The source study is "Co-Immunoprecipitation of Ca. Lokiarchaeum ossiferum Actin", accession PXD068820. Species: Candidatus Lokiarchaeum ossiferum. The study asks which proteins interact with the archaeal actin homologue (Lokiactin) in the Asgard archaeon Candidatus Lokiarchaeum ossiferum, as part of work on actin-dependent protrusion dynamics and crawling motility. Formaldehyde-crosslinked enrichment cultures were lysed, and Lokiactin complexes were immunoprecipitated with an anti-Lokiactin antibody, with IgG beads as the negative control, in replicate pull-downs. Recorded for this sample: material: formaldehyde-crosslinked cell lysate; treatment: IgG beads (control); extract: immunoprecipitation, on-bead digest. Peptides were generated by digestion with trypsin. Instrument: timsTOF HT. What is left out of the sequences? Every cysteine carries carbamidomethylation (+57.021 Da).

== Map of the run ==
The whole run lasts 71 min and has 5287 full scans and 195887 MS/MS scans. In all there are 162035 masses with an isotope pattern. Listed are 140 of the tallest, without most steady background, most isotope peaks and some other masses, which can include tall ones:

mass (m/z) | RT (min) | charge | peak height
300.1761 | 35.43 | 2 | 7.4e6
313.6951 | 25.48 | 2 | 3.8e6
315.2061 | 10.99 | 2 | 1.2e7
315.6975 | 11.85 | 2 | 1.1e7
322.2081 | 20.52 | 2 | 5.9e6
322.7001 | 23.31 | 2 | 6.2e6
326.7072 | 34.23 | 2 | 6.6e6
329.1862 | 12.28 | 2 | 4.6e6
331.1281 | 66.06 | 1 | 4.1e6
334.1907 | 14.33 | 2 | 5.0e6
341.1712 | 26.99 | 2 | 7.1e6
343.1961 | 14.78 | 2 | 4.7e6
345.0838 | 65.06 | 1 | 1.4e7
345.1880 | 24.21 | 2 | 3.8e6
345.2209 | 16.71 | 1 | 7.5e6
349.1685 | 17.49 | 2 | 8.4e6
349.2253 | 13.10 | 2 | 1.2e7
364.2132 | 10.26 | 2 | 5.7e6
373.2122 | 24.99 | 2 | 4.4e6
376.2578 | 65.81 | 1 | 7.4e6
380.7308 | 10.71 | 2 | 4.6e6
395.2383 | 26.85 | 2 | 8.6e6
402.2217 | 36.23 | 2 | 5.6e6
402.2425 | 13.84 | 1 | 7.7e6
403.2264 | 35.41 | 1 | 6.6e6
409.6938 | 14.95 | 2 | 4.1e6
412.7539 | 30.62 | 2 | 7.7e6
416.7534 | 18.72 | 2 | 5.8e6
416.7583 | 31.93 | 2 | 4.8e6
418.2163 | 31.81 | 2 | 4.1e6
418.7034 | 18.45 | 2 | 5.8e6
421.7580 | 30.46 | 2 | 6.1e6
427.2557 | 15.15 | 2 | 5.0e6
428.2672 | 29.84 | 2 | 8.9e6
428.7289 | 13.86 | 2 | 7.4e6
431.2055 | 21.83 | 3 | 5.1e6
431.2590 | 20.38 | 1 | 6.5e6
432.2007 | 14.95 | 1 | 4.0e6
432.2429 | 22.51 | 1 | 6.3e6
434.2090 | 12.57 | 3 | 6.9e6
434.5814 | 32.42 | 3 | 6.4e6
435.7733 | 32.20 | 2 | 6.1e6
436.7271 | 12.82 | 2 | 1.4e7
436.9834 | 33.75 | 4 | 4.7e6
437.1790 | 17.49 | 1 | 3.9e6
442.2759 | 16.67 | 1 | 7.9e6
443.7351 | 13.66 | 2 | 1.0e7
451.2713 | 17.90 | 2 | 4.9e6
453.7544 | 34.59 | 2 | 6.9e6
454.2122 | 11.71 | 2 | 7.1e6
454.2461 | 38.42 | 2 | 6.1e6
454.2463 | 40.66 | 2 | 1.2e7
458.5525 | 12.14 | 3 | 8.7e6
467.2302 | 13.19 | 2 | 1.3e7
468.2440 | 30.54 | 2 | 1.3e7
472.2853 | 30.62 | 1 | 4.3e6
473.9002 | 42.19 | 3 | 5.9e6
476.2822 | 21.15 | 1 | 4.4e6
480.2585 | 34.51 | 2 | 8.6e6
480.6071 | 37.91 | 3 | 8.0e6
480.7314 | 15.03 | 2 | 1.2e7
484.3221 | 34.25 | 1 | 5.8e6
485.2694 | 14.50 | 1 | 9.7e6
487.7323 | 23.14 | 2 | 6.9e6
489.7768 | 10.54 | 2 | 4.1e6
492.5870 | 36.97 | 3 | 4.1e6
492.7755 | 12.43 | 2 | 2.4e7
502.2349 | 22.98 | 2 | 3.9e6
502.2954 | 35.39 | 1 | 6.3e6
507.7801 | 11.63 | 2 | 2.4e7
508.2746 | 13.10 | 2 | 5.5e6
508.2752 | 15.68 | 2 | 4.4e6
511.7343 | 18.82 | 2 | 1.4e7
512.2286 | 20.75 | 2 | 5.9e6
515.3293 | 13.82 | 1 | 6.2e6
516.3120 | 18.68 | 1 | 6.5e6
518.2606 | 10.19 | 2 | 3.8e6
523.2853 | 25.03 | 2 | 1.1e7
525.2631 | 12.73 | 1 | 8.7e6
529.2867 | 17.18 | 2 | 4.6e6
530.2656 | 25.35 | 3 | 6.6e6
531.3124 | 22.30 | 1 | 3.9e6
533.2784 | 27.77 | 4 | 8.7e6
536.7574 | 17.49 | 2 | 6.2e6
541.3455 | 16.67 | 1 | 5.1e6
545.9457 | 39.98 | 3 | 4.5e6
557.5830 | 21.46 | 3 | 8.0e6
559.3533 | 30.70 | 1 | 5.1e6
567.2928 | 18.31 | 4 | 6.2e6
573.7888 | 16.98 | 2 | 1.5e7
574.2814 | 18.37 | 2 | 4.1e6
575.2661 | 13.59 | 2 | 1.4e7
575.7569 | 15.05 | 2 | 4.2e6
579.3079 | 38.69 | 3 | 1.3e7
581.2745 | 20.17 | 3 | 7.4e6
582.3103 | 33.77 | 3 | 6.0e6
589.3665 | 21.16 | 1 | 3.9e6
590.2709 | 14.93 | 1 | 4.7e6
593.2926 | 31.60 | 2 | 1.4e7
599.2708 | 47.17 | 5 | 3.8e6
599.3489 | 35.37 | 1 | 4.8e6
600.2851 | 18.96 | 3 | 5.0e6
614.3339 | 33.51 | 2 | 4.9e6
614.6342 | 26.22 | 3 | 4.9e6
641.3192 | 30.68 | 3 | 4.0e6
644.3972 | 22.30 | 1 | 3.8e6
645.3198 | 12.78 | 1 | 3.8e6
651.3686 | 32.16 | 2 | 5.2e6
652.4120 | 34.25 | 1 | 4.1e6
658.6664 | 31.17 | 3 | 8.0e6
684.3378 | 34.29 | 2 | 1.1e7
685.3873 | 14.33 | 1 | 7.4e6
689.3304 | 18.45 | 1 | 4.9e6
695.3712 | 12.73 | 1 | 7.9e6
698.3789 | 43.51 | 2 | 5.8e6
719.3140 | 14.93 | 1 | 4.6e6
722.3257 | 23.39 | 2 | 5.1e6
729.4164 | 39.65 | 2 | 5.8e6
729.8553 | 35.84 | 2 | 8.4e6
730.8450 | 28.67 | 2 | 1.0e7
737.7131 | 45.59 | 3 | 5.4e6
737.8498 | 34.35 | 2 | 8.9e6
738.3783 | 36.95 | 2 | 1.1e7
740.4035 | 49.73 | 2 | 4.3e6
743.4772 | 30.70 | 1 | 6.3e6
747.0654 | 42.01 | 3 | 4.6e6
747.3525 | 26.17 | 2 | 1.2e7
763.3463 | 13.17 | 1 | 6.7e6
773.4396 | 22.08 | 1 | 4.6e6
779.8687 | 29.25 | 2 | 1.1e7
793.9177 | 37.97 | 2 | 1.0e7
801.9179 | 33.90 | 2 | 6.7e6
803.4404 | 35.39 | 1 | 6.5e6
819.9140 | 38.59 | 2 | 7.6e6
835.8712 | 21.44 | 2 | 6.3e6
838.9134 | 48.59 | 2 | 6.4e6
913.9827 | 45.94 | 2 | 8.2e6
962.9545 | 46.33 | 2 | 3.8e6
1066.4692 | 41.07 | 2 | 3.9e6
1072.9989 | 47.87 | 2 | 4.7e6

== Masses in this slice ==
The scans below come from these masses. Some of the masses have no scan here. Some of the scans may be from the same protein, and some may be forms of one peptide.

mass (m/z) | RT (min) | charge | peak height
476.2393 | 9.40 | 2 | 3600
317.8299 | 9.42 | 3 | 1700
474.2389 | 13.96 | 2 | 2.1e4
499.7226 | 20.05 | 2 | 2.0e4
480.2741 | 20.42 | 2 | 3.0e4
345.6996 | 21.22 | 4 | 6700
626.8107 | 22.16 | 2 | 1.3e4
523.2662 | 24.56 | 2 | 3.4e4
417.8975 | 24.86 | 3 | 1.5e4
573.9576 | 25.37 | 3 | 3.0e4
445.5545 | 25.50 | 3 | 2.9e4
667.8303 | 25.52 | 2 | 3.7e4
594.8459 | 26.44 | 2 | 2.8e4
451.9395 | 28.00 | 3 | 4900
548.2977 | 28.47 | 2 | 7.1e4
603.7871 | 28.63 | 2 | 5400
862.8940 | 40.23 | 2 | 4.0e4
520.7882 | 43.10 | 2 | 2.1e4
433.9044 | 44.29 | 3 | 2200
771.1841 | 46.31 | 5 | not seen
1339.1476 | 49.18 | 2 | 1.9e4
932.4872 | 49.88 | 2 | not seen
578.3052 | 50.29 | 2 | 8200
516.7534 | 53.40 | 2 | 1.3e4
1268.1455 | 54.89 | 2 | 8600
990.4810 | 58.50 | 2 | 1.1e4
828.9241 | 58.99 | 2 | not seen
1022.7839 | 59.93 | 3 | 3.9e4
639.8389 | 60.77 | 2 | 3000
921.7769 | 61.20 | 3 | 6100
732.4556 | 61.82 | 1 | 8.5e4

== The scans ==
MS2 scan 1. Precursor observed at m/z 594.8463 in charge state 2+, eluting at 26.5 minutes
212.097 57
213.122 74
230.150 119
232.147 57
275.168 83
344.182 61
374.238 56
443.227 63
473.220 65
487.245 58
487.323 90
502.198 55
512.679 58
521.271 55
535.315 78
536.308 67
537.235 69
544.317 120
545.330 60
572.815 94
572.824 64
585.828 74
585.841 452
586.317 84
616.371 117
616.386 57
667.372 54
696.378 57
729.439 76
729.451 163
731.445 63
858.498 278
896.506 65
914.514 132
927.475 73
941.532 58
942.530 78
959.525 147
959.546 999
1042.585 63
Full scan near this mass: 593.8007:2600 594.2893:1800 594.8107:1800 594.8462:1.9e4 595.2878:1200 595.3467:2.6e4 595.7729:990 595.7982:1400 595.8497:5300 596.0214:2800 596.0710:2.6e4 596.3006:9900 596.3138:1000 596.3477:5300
Candidate peptides:
1. TKTEIELVQK (99%)
From: Methionine aminopeptidase 1, mitochondrial (NEF87_004617, A0ABY6HXT1)
Peak identities: y8 = 959.55, parent-H2O++ = 585.84, y7 = 858.50, y6 = 729.45, b8 = 914.51, y9++ = 544.32, b2 = 230.15, y5 = 616.37, y4 = 487.32, y2 = 275.17, y8-NH3 = 942.53, y9-H2O++ = 535.32, b2-NH3 = 213.12, b8-H2O = 896.51, b9 = 1042.59, int(TEI) = 344.18, y8-H2O = 941.53, y3 = 374.24

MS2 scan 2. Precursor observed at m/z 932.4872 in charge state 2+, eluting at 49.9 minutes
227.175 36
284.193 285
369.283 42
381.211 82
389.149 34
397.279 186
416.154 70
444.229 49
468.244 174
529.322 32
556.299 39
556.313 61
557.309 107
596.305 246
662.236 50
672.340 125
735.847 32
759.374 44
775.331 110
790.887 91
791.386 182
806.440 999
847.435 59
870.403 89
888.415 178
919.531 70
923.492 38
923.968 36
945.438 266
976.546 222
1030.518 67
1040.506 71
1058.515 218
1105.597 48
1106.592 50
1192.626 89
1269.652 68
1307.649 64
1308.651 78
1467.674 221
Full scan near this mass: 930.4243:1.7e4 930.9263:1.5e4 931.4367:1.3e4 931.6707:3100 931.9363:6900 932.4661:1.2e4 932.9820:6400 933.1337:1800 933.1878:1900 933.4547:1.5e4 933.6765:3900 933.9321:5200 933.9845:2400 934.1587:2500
Candidate peptides:
1. AVIICDSEGLPIQSSFK (99%)
From: Roadblock/LAMTOR2 domain-containing protein (NEF87_005051, A0ABY6I1V9)
Peak identities: y7 = 806.44, b3 = 284.19, b9 = 945.44, y5 = 596.31, y9 = 976.55, y13 = 1467.67, b10 = 1058.52, b4 = 397.28, b8 = 888.42, y4 = 468.24, b6 = 672.34, b5 = 557.31, y14++ = 790.89, y11 = 1192.63, b8-H2O = 870.40, y3 = 381.21, y12 isotope = 1308.65, b10-H2O = 1040.51, y8 = 919.53, a10 = 1030.52, y12 = 1307.65, y15++ = 847.44, y10 isotope = 1106.59, y10 = 1105.60, b7 = 759.37, parent-H2O++ = 923.49, parent-NH3++ = 923.97, int(II) = 227.18, int(ICD) = 389.15

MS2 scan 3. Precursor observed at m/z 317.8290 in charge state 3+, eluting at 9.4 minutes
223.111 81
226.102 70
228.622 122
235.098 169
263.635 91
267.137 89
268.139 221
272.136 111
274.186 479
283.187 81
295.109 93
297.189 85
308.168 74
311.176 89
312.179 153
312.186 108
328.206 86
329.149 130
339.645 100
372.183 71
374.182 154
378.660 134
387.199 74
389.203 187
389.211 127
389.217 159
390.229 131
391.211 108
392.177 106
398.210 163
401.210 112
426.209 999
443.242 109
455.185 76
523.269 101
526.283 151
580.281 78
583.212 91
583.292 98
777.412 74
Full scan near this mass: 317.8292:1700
Candidate peptides:
1. DRPGHDVR (95%)
From: GDP-mannose 4,6-dehydratase (NEF87_004323, A0ABY6HWY5)
Peak identities: b4 = 426.21, y2 = 274.19, y3 = 389.22, y4 = 526.28, b2 = 272.14, b6++ = 339.65, y5 = 583.29, y3-NH3 = 372.18

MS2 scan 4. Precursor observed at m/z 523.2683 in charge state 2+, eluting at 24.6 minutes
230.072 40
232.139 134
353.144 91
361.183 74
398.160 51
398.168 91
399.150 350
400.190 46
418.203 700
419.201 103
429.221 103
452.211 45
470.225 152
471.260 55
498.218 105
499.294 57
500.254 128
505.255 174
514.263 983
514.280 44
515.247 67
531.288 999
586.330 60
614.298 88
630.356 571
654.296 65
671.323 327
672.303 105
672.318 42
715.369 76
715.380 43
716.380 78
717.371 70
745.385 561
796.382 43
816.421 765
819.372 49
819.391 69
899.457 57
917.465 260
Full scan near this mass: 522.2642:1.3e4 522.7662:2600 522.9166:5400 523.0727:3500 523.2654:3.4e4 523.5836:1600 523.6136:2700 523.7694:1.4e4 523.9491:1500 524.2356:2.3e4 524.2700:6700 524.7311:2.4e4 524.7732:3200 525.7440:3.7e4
Candidate peptides:
1. QTADVLGEGR (99%)
From: Roadblock/LAMTOR2 domain-containing protein (NEF87_005051, A0ABY6I1V9)
Peak identities: y5 = 531.29, parent-H2O++ = 514.26, y8 = 816.42, y4 = 418.20, y6 = 630.36, y7 = 745.39, b4-NH3 = 399.15, y9 = 917.47, y2 = 232.14, b5-NH3 = 498.22, b4-H2O = 398.17, y3 = 361.18, b5 = 515.25, y9-H2O = 899.46, y4-H2O = 400.19, b8-H2O = 796.38

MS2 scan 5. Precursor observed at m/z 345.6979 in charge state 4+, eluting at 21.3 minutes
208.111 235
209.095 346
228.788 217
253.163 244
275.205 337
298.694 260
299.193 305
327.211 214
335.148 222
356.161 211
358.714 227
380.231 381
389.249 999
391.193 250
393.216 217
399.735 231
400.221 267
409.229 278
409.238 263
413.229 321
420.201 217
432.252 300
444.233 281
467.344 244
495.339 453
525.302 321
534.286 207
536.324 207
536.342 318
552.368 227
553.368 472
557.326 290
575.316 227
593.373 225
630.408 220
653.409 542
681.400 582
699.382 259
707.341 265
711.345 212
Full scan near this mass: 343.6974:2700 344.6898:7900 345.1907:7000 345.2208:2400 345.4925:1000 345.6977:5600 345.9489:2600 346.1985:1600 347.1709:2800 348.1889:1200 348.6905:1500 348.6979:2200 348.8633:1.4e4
Candidate peptides:
1. RKPLGEYFNKK (99%)
From: Pyruvate synthase subunit PorB (NEF87_002422, A0ABY6HTD5)
Peak identities: y3 = 389.25, b6 = 681.40, a6 = 653.41, b4 = 495.34, y2 = 275.21, int(PLGEYF) = 707.34, y5 = 699.38, a4 = 467.34, b5 = 552.37, y4 = 536.32

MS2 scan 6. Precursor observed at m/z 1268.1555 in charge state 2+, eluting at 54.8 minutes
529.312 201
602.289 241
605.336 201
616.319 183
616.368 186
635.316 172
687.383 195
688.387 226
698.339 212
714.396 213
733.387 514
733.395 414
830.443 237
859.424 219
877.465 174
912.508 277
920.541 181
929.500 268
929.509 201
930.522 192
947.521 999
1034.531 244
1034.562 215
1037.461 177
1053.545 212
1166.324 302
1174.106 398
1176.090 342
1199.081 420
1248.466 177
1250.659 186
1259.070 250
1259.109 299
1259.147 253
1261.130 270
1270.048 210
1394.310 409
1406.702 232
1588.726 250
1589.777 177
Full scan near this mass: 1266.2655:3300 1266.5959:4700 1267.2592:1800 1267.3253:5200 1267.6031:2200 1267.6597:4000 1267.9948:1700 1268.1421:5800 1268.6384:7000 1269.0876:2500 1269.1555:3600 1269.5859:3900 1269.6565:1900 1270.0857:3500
Candidate peptides:
1. ALGQYTVTISPASCSNVVTGVWPK (90%)
From: Pyruvate synthase subunit PorB (NEF87_002422, A0ABY6HTD5)
Peak identities: b9 = 947.52, b7 = 733.39, y22++ = 1176.09, parent-H2O++ = 1259.15, b10 = 1034.56, y4 = 529.31, b9-H2O = 929.51, y6 = 687.38

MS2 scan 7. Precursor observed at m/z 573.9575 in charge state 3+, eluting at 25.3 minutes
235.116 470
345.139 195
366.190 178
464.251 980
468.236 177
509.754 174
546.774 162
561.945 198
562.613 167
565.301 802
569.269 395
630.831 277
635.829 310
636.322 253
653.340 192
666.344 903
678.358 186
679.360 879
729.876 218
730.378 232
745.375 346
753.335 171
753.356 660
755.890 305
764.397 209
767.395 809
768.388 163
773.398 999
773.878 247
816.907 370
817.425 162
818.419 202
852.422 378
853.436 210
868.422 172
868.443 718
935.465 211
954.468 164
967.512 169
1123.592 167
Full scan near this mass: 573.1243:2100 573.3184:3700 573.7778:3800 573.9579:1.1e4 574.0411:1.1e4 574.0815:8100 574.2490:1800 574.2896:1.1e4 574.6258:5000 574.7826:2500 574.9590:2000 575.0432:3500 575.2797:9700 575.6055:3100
Candidate peptides:
1. SSSTPHGVVTTTTPYGK (99%)
From: Pyruvate synthase subunit PorB (NEF87_002422, A0ABY6HTD5)
Peak identities: y15++ = 773.40, y4 = 464.25, y6 = 666.34, y13++ = 679.36, y7 = 767.40, y5 = 565.30, y8 = 868.44, b8 = 753.36, b9 = 852.42, y16++ = 816.91, y12++ = 630.83, y14++ isotope = 730.38, y14++ = 729.88, b10-H2O = 935.47, y15-H2O++ = 764.40, b4-H2O = 345.14, b10-H2O++ = 468.24, y9 = 967.51, y11 = 1123.59

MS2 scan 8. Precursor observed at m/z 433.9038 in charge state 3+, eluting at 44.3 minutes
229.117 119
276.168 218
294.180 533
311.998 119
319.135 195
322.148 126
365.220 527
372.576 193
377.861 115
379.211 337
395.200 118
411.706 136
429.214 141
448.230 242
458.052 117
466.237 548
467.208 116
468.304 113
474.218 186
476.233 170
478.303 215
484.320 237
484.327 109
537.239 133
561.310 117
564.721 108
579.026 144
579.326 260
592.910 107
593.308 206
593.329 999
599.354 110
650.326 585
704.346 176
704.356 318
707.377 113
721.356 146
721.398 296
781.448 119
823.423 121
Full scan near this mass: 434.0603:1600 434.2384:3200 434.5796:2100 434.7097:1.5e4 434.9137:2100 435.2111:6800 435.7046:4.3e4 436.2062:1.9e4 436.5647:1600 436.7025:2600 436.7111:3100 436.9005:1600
Candidate peptides:
1. AGHISLQDLAFK (99%)
From: N(4)-bis(Aminopropyl)spermidine synthase (NEF87_000160, A0ABY6HK21)
Peak identities: y5 = 593.33, b5 = 466.24, y2 = 294.18, y3 = 365.22, b4 = 379.21, y6-NH3 = 704.36, y6 = 721.40, b6 = 579.33, b5-H2O = 448.23, y4 = 478.30, b8++ = 411.71, int(DL) = 229.12, b6-H2O = 561.31, b7 = 707.38

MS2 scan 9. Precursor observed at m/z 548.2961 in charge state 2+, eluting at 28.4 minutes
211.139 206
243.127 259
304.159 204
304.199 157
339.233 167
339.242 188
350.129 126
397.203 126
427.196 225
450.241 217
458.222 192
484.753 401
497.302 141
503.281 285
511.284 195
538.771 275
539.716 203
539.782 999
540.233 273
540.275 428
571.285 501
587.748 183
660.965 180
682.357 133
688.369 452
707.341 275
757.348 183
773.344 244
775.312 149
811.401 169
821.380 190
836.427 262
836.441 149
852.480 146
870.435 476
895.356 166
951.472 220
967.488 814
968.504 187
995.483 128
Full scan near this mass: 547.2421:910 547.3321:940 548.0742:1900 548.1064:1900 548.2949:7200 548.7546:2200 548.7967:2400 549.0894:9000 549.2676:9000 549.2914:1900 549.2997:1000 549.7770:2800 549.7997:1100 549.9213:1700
Candidate peptides:
1. KPLGEYFNK (98%)
From: Pyruvate synthase subunit PorB (NEF87_002422, A0ABY6HTD5)
Peak identities: parent-NH3++ = 539.78, y8 = 967.49, y4 = 571.29, y7 = 870.44, b6 = 688.37, int(PLGEYF) = 707.34, b3 = 339.24, y6 = 757.35

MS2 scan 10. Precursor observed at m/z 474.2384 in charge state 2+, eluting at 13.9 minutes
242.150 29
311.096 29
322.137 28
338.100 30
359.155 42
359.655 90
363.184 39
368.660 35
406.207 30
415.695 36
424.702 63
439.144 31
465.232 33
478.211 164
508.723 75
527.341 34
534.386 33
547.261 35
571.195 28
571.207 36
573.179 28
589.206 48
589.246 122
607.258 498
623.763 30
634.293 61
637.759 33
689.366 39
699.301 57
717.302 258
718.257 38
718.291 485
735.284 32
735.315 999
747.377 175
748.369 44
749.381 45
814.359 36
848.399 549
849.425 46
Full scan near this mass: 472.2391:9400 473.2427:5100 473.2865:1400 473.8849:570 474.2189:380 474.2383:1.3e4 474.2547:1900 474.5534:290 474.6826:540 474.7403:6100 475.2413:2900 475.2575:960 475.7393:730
Candidate peptides:
1. VLQEDTDK (99%)
From: Pyruvate synthase subunit PorB (NEF87_002422, A0ABY6HTD5)
Peak identities: y6 = 735.32, y7 = 848.40, y5 = 607.26, y6-NH3 = 718.29, y6-H2O = 717.30, y4 = 478.21, y5-H2O = 589.25, y7++ = 424.70, y6-H2O++ = 359.16, y3 = 363.18, y7-H2O++ = 415.70, parent-H2O++ = 465.23, int(LQ) = 242.15

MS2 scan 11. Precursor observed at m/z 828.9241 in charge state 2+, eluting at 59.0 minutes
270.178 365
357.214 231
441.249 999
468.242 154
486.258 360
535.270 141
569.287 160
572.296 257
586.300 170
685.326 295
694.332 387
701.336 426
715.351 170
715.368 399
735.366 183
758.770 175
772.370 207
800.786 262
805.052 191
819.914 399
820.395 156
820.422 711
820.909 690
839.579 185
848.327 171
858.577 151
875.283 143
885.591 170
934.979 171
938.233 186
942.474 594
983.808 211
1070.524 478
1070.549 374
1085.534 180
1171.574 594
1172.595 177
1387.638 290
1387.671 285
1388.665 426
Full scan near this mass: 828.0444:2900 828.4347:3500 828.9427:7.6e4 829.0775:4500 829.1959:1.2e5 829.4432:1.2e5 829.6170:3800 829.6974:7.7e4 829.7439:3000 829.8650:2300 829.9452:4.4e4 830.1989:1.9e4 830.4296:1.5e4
Candidate peptides:
1. IGVSETQIQEMFFK (99%)
From: Methionine aminopeptidase 1, mitochondrial (NEF87_004617, A0ABY6HXT1)
Peak identities: y3 = 441.25, parent-H2O++ isotope = 820.42, y7 = 942.47, y9 = 1171.57, y8 = 1070.52, y5 = 701.34, y11 isotope = 1388.67, b7 = 715.37, parent-H2O++ = 819.91, y11++ = 694.33, b3 = 270.18, b5 = 486.26, y11-H2O++ = 685.33, y11 = 1387.67, y4 = 572.30, b4 = 357.21, y13++ = 772.37, y12-NH3++ = 735.37, b10 = 1085.53, y9++ = 586.30, b6-H2O = 569.29, parent-NH3++ = 820.40, b5-H2O = 468.24

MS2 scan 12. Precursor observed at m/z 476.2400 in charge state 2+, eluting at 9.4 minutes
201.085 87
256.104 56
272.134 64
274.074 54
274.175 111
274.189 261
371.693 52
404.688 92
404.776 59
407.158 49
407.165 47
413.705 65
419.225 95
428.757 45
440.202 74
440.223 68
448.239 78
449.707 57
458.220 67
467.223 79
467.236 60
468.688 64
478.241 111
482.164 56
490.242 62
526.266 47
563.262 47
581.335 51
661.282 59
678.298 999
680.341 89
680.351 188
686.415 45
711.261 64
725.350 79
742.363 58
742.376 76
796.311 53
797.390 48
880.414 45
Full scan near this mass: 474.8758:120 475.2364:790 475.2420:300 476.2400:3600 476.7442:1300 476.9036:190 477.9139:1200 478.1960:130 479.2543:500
Candidate peptides:
1. DRPGHDVR (90%)
From: GDP-mannose 4,6-dehydratase (NEF87_004323, A0ABY6HWY5)
Peak identities: b6 = 678.30, y2 = 274.19, y6 = 680.35, int(RPGH) = 448.24, b2 = 272.13, parent-H2O++ = 467.24, int(PGHD) = 407.17, y4 = 526.27, b5 = 563.26

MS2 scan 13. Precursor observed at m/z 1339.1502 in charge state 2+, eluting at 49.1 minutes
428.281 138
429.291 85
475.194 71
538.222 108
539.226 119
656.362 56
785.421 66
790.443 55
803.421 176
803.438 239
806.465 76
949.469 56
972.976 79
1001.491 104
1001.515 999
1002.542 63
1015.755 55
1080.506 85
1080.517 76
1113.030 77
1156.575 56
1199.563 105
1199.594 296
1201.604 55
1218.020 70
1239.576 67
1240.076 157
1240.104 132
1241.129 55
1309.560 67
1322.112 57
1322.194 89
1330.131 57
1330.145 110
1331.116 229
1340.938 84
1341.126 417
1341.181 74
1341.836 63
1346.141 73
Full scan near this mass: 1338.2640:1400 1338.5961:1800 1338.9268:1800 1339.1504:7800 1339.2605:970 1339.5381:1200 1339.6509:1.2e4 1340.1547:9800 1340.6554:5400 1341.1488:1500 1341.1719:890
Candidate peptides: no peptide assigned

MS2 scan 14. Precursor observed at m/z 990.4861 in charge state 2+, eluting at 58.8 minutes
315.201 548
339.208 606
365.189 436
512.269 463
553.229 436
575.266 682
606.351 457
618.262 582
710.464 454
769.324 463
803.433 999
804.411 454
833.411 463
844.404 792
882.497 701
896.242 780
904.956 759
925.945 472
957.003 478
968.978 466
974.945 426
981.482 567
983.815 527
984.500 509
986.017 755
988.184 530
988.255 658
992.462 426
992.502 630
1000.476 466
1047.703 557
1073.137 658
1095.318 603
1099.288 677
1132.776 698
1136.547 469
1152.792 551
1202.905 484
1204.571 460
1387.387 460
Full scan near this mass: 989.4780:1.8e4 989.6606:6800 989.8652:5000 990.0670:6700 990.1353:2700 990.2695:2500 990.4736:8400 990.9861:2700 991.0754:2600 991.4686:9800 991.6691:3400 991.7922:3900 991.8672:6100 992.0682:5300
Candidate peptides:
1. VDTTLDQAFADAETDVLR (60%)
From: N(4)-bis(Aminopropyl)spermidine synthase (NEF87_000160, A0ABY6HK21), if the peptide is right
Peak identities: y7 = 803.43, b8 = 844.40, parent-H2O++ = 981.48, y10 = 1136.55, b5-H2O = 512.27

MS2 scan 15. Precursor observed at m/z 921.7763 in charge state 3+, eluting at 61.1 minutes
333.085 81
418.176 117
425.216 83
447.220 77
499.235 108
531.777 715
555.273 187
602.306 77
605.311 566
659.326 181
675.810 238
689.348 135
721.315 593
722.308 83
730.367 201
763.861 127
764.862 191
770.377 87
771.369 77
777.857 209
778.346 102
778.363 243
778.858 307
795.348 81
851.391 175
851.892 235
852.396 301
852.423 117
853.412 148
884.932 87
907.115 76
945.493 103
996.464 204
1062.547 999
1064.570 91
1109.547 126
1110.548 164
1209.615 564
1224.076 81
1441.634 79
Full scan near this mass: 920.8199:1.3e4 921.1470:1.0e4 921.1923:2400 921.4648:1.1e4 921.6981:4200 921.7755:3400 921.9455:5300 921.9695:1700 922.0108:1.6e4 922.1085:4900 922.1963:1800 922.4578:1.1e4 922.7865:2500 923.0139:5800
Candidate peptides:
1. DTIQHAQMAIDCGIFPLYEIENGK (90%)
From: Pyruvate synthase subunit PorB (NEF87_002422, A0ABY6HTD5)
Peak identities: y9 = 1062.55, y9++ = 531.78, b13++ = 721.32, y10++ = 605.31, y10 = 1209.62, b14++ 2nd isotope = 778.86, b15++ 2nd isotope = 852.40, b14++ isotope = 778.36, b15++ isotope = 851.89, b14++ = 777.86, b9 = 996.46, b10++ = 555.27, b15++ = 851.39, b10 isotope = 1110.55, y6 = 689.35, b10 = 1109.55, y13++ = 770.38, int(DCG) = 333.09, b13 = 1441.63, y4 = 447.22

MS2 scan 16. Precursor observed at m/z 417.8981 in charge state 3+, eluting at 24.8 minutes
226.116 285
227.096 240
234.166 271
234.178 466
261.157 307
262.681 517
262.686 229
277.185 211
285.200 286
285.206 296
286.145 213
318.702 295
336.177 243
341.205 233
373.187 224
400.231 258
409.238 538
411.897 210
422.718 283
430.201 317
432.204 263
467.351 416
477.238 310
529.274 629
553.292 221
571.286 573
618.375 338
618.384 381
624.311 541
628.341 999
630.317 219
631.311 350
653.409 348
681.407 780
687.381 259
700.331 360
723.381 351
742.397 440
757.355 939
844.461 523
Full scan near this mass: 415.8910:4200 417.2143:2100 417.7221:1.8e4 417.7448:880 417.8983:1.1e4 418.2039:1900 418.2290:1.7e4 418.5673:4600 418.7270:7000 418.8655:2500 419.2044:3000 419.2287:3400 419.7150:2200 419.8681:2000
Against scan 5, this peptide measures about 128.09 Da lighter. The peaks in common include that scan's b6. Shifted by that mass: scan 5's y3 to 261.16 (y2 here), y5 to 571.29 (y4 here).
Candidate peptides:
1. RKPLGEYFNK (99%)
From: Pyruvate synthase subunit PorB (NEF87_002422, A0ABY6HTD5)
Peak identities: y6 = 757.36, b6 = 681.41, y4 = 571.29, b7 = 844.46, y5 = 700.33, a6 = 653.41, y2 = 261.16, b2 = 285.21, b6++ = 341.21, b9++ = 553.29, y4++ = 286.15, parent-H2O+++ = 411.90

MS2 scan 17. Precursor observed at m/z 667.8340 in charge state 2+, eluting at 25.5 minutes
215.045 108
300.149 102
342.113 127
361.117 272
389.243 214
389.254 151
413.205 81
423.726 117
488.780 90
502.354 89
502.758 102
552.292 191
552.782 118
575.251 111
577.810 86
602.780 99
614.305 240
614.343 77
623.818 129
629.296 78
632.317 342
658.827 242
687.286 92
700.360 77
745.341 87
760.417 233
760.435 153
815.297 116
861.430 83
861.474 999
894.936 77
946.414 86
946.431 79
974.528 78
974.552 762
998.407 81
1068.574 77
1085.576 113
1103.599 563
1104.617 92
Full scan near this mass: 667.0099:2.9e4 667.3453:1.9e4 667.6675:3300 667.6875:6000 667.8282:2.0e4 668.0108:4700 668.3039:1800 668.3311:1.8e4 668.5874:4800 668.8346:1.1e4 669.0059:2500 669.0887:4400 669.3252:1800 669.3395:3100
Candidate peptides:
1. ACELTEEINKK (99%)
From: Methionine aminopeptidase 1, mitochondrial (NEF87_004617, A0ABY6HXT1)
Peak identities: y7 = 861.47, y8 = 974.55, y9 = 1103.60, y10++ = 632.32, b3 = 361.12, parent-H2O++ = 658.83, y6 = 760.42, y9++ = 552.29, y3 = 389.25, y9-H2O = 1085.58, b5 = 575.25, b8 = 946.41, y5-NH3 = 614.34

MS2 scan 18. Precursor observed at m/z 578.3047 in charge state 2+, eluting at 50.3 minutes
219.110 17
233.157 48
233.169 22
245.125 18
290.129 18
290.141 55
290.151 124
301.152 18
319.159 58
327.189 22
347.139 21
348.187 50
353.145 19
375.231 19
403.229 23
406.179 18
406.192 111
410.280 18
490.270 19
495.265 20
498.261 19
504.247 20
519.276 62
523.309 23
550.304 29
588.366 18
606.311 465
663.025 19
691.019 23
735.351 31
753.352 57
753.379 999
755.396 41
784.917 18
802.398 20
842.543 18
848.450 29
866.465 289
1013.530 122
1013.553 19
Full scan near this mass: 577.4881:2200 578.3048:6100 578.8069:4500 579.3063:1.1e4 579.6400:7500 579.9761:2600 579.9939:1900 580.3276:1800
Candidate peptides:
1. AAFIFSISDGK (99%)
From: Methionine aminopeptidase 1, mitochondrial (NEF87_004617, A0ABY6HXT1)
Peak identities: y7 = 753.38, y6 = 606.31, y8 = 866.47, b3 = 290.15, y9 = 1013.53, y4 = 406.19, y5 = 519.28, y3 = 319.16, b5 = 550.30, y8-H2O = 848.45, b4 = 403.23, int(FIFS) = 495.27, y9-H2O++ = 498.26, y3-H2O = 301.15

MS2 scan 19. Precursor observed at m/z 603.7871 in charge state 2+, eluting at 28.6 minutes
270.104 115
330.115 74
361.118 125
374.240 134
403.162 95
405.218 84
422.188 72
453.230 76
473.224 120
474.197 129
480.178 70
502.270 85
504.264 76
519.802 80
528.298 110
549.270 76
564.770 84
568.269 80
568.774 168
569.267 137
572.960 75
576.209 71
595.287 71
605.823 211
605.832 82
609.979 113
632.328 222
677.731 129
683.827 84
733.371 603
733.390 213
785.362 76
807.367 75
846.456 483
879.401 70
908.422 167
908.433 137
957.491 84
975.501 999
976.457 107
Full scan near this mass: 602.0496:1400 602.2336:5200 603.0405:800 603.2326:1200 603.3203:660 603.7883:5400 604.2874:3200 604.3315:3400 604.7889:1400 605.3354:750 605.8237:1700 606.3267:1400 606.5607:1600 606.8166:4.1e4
Against scan 17, the neutral mass is about 128.09 Da lighter. The peaks in common include scan 17's b3. Moved by the same mass, divided by the ion's charge: that scan's y6 to 632.33 (y5 here), y7 to 733.37 (y6 here), y8 to 846.46 (y7 here), y9 to 975.50 (y8 here), y10++ to 568.27 (y9++ here).
Candidate peptides:
1. ACELTEEINK (95%)
From: Methionine aminopeptidase 1, mitochondrial (NEF87_004617, A0ABY6HXT1)
Peak identities: y8 = 975.50, y6 = 733.37, y7 = 846.46, y5 = 632.33, y3 = 374.24, b4 = 474.20, b3 = 361.12, int(ELTE) = 473.22, int(CEL) = 403.16, y8-H2O = 957.49, y9++ = 568.27

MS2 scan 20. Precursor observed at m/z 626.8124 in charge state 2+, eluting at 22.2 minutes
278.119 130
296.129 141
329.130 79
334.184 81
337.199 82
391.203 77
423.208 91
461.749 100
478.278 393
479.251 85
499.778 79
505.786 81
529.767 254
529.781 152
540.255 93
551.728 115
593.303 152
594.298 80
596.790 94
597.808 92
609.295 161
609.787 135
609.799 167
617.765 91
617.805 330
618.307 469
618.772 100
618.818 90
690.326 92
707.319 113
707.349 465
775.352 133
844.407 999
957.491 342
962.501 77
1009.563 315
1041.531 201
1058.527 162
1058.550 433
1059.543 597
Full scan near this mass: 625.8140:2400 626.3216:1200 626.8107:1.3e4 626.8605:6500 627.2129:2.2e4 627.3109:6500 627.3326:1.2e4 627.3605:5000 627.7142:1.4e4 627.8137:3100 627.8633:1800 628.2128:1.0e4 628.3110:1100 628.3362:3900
Candidate peptides:
1. GHTLHNDFGVR (99%)
From: Methionine aminopeptidase 1, mitochondrial (NEF87_004617, A0ABY6HXT1)
Peak identities: y7 = 844.41, parent-NH3++ = 618.31, y6 = 707.35, y4 = 478.28, y8 = 957.49, parent-H2O++ = 617.81, y9++ = 529.77, y9-NH3 = 1041.53, y9 = 1058.53, y5 = 593.30, b7 = 775.35, y6-NH3 = 690.33, y8++ = 479.25, b4-H2O = 391.20

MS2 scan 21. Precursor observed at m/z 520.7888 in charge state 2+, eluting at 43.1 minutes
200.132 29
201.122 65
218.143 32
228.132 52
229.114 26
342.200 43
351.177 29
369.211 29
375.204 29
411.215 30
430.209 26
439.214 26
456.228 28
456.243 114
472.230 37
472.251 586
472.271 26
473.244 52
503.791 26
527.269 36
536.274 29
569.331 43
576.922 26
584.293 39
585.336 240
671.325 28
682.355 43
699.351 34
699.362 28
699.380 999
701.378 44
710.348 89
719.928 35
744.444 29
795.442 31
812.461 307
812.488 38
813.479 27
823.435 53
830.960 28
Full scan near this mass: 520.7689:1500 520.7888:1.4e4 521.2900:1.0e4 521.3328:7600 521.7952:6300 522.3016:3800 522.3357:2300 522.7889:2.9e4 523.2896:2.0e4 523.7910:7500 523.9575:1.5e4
Candidate peptides:
1. DLINIPEAR (99%)
From: Pyruvate synthase subunit PorB (NEF87_002422, A0ABY6HTD5)
Peak identities: y6 = 699.38, y4 = 472.25, y7 = 812.46, y5 = 585.34, b4 = 456.24, a2 = 201.12, int(IN) = 228.13, b5 = 569.33, b3 = 342.20, y6-NH3 = 682.36, y7-NH3 = 795.44, y3 = 375.20, b4-NH3 = 439.21, b2 = 229.11

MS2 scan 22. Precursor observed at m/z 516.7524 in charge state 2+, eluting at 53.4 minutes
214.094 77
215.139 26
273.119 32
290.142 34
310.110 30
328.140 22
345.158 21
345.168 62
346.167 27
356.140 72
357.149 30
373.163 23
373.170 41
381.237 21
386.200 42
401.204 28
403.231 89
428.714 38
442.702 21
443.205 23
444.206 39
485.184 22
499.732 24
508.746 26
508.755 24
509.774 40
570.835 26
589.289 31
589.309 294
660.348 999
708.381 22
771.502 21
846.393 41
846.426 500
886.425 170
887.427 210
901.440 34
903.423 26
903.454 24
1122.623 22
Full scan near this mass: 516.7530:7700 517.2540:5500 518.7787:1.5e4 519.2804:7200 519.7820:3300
Candidate peptides:
1. WWAWIDR (99%)
From: Pyruvate synthase subunit PorB (NEF87_002422, A0ABY6HTD5)
Peak identities: y5 = 660.35, y6 = 846.43, y4 = 589.31, y3 = 403.23, a2 = 345.17, y3-NH3 = 386.20, b3 = 444.21, y2 = 290.14, y2-NH3 = 273.12, b2 = 373.16

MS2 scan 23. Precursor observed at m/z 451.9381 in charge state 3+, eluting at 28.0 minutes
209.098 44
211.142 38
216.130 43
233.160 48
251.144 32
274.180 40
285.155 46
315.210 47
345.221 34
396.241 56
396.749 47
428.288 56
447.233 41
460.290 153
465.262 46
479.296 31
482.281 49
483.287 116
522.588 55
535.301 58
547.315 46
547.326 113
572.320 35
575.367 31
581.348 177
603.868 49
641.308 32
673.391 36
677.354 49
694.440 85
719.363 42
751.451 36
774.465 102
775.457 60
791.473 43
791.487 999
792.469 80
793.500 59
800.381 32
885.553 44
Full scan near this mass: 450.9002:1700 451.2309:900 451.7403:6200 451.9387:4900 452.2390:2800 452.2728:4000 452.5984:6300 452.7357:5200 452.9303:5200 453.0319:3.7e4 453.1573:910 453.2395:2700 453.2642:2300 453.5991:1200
Candidate peptides:
1. FISSKPLVHAVR (99%)
From: Methionine aminopeptidase 1, mitochondrial (NEF87_004617, A0ABY6HXT1)
Peak identities: y7 = 791.49, y5 = 581.35, y8++ = 460.29, y10++ = 547.33, y7-NH3 = 774.47, y6 = 694.44, y7++ = 396.24, y4 = 482.28, y11++ = 603.87, a2 = 233.16, y4-NH3 = 465.26, int(PL) = 211.14, y3 = 345.22

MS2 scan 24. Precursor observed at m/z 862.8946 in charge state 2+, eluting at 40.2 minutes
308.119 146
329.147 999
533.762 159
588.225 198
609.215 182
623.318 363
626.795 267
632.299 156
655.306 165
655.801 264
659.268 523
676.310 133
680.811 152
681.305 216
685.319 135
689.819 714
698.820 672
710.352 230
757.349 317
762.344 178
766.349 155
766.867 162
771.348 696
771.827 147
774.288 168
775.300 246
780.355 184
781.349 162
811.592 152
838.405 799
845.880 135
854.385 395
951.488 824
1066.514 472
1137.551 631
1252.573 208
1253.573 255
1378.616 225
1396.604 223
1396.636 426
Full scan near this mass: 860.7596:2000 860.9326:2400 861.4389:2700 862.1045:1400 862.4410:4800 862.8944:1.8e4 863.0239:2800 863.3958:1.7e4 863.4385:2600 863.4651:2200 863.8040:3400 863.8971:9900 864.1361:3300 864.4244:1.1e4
Candidate peptides: no reliable match

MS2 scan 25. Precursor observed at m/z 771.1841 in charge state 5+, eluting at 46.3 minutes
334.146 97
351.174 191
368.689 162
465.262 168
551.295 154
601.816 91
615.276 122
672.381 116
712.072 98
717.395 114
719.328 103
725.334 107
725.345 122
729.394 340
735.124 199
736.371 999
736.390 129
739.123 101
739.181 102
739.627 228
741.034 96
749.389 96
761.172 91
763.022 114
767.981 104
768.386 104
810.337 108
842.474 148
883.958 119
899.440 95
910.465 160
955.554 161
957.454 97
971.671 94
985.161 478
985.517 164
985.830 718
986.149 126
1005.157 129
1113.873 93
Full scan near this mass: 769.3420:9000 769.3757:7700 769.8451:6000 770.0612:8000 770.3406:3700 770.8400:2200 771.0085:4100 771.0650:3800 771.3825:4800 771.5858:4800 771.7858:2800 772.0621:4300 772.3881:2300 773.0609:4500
Candidate peptides:
1. NHVISQGYPEYGHALGHQVGTEGHDGGVLLGPLWEK (60%)
From: Methionine aminopeptidase 1, mitochondrial (NEF87_004617, A0ABY6HXT1), if the peptide is right
Peak identities: b7 = 736.37, y28+++ = 985.16, y6 = 729.39, b3 = 351.17, b7++ = 368.69, y8 = 955.55, b5 = 551.30, y7 = 842.47, y5 = 672.38, b3-NH3 = 334.15, b8 = 899.44

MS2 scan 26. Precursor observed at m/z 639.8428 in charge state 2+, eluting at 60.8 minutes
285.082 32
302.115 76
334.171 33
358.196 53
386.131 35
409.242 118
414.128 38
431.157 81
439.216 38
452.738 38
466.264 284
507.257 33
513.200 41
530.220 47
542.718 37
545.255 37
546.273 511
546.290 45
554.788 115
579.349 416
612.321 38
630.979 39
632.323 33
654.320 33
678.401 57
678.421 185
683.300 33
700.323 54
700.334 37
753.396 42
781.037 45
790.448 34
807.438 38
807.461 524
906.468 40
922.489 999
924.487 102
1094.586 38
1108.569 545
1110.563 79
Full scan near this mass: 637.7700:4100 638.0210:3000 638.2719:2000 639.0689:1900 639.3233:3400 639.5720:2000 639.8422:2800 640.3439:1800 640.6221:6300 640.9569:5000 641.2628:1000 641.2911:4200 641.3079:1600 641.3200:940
Candidate peptides:
1. GIWDEVIGYVK (99%)
From: Methionine aminopeptidase 1, mitochondrial (NEF87_004617, A0ABY6HXT1)
Peak identities: y8 = 922.49, y9 = 1108.57, y7 = 807.46, y9-NH3++ = 546.27, y5 = 579.35, y4 = 466.26, y6 = 678.42, y3 = 409.24, y9++ = 554.79, int(WDE) = 431.16, int(WD) = 302.12, y8-H2O++ = 452.74, b6 = 700.33

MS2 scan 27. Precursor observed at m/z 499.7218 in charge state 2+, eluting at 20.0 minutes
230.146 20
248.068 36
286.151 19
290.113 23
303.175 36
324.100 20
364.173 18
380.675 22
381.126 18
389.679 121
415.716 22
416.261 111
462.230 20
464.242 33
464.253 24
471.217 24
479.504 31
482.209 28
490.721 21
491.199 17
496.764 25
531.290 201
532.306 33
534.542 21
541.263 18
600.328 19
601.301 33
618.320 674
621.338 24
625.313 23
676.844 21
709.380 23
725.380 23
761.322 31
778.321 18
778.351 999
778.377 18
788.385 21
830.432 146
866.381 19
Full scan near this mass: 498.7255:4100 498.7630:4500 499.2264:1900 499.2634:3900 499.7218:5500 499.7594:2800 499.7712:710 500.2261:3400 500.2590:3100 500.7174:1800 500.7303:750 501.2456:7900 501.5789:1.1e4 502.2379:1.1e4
Candidate peptides:
1. GYCSDIQR (99%)
From: Methionine aminopeptidase 1, mitochondrial (NEF87_004617, A0ABY6HXT1)
Peak identities: y6 = 778.35, y5 = 618.32, y4 = 531.29, y6++ = 389.68, y3 = 416.26, y2 = 303.18, int(CS) = 248.07, y6-NH3 = 761.32, y6-H2O++ = 380.68, parent-H2O++ = 490.72, int(YC) = 324.10, y2-NH3 = 286.15, b3 = 381.13

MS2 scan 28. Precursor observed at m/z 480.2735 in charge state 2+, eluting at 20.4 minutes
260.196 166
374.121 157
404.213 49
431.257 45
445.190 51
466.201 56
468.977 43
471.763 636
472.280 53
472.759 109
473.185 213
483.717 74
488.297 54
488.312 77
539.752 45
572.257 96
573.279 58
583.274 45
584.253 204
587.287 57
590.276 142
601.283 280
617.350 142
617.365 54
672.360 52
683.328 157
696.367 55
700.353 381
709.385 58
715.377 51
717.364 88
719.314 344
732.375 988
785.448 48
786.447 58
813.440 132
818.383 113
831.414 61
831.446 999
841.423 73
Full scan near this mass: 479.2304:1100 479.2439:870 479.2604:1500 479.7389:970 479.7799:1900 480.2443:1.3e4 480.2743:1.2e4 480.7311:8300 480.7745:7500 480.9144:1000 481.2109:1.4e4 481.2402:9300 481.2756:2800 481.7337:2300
Candidate peptides:
1. KVDEEVLK (99%)
From: Pyruvate synthase subunit PorB (NEF87_002422, A0ABY6HTD5)
Peak identities: y7 = 831.45, y6 = 732.38, parent-NH3++ = 471.76, b6 = 700.35, b5 = 601.28, int(VDEE) = 473.19, b5-NH3 = 584.25, y2 = 260.20, int(DEE) = 374.12, b6-NH3 = 683.33, y5 = 617.35, b7 = 813.44, y4 = 488.31, a6 = 672.36, b5-H2O = 583.27

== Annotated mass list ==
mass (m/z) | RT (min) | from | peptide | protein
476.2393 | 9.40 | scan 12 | DRPGHDVR | GDP-mannose 4,6-dehydratase (A0ABY6HWY5)
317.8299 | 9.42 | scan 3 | DRPGHDVR | GDP-mannose 4,6-dehydratase (A0ABY6HWY5)
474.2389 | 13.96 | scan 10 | VLQEDTDK | Pyruvate synthase subunit PorB (A0ABY6HTD5)
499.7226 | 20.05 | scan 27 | GYCSDIQR | Methionine aminopeptidase 1, mitochondrial (A0ABY6HXT1)
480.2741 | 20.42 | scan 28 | KVDEEVLK | Pyruvate synthase subunit PorB (A0ABY6HTD5)
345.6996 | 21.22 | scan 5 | RKPLGEYFNKK | Pyruvate synthase subunit PorB (A0ABY6HTD5)
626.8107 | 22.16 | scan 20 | GHTLHNDFGVR | Methionine aminopeptidase 1, mitochondrial (A0ABY6HXT1)
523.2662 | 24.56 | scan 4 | QTADVLGEGR | Roadblock/LAMTOR2 domain-containing protein (A0ABY6I1V9)
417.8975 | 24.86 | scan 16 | RKPLGEYFNK | Pyruvate synthase subunit PorB (A0ABY6HTD5)
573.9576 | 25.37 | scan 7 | SSSTPHGVVTTTTPYGK | Pyruvate synthase subunit PorB (A0ABY6HTD5)
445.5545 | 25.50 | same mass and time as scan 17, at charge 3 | ACELTEEINKK | Methionine aminopeptidase 1, mitochondrial (A0ABY6HXT1)
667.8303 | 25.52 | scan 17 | ACELTEEINKK | Methionine aminopeptidase 1, mitochondrial (A0ABY6HXT1)
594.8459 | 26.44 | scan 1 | TKTEIELVQK | Methionine aminopeptidase 1, mitochondrial (A0ABY6HXT1)
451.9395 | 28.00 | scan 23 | FISSKPLVHAVR | Methionine aminopeptidase 1, mitochondrial (A0ABY6HXT1)
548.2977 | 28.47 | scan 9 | KPLGEYFNK | Pyruvate synthase subunit PorB (A0ABY6HTD5)
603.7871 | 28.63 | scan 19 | ACELTEEINK | Methionine aminopeptidase 1, mitochondrial (A0ABY6HXT1)
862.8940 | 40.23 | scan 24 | unknown | -
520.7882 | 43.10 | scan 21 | DLINIPEAR | Pyruvate synthase subunit PorB (A0ABY6HTD5)
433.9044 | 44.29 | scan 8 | AGHISLQDLAFK | N(4)-bis(Aminopropyl)spermidine synthase (A0ABY6HK21)
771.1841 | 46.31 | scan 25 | NHVISQGYPEYGHALGHQVGTEGHDGGVLLGPLWEK (uncertain) | Methionine aminopeptidase 1, mitochondrial (A0ABY6HXT1), if the peptide is right
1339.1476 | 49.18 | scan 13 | unknown | -
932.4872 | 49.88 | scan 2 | AVIICDSEGLPIQSSFK | Roadblock/LAMTOR2 domain-containing protein (A0ABY6I1V9)
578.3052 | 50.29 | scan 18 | AAFIFSISDGK | Methionine aminopeptidase 1, mitochondrial (A0ABY6HXT1)
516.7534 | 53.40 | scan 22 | WWAWIDR | Pyruvate synthase subunit PorB (A0ABY6HTD5)
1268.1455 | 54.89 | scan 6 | ALGQYTVTISPASCSNVVTGVWPK | Pyruvate synthase subunit PorB (A0ABY6HTD5)
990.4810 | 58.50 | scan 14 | VDTTLDQAFADAETDVLR (uncertain) | N(4)-bis(Aminopropyl)spermidine synthase (A0ABY6HK21), if the peptide is right
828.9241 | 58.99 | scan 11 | IGVSETQIQEMFFK | Methionine aminopeptidase 1, mitochondrial (A0ABY6HXT1)
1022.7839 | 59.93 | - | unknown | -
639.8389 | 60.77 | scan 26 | GIWDEVIGYVK | Methionine aminopeptidase 1, mitochondrial (A0ABY6HXT1)
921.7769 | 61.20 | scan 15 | DTIQHAQMAIDCGIFPLYEIENGK | Pyruvate synthase subunit PorB (A0ABY6HTD5)
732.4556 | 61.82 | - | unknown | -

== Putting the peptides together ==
- Scans 1, 11, 17, 18, 19, 20, 23, 26 and 27: 9 peptides of Methionine aminopeptidase 1, mitochondrial (NEF87_004617, A0ABY6HXT1). These scans cover residues 88-98, 117-127, 178-189, 193-213, 220-233, 274-284 and 287-294 of its 431 residues. Scan 25 may belong here too.
- Scans 2 and 4: 2 peptides of Roadblock/LAMTOR2 domain-containing protein (NEF87_005051, A0ABY6I1V9). These scans cover residues 22-38 and 61-70 of its 102 residues.
- Scans 5, 6, 7, 9, 10, 15, 16, 21, 22 and 28: 10 peptides of Pyruvate synthase subunit PorB (NEF87_002422, A0ABY6HTD5). These scans cover residues 8-16, 42-65, 146-162, 224-247, 263-273 and 280-302 of its 312 residues.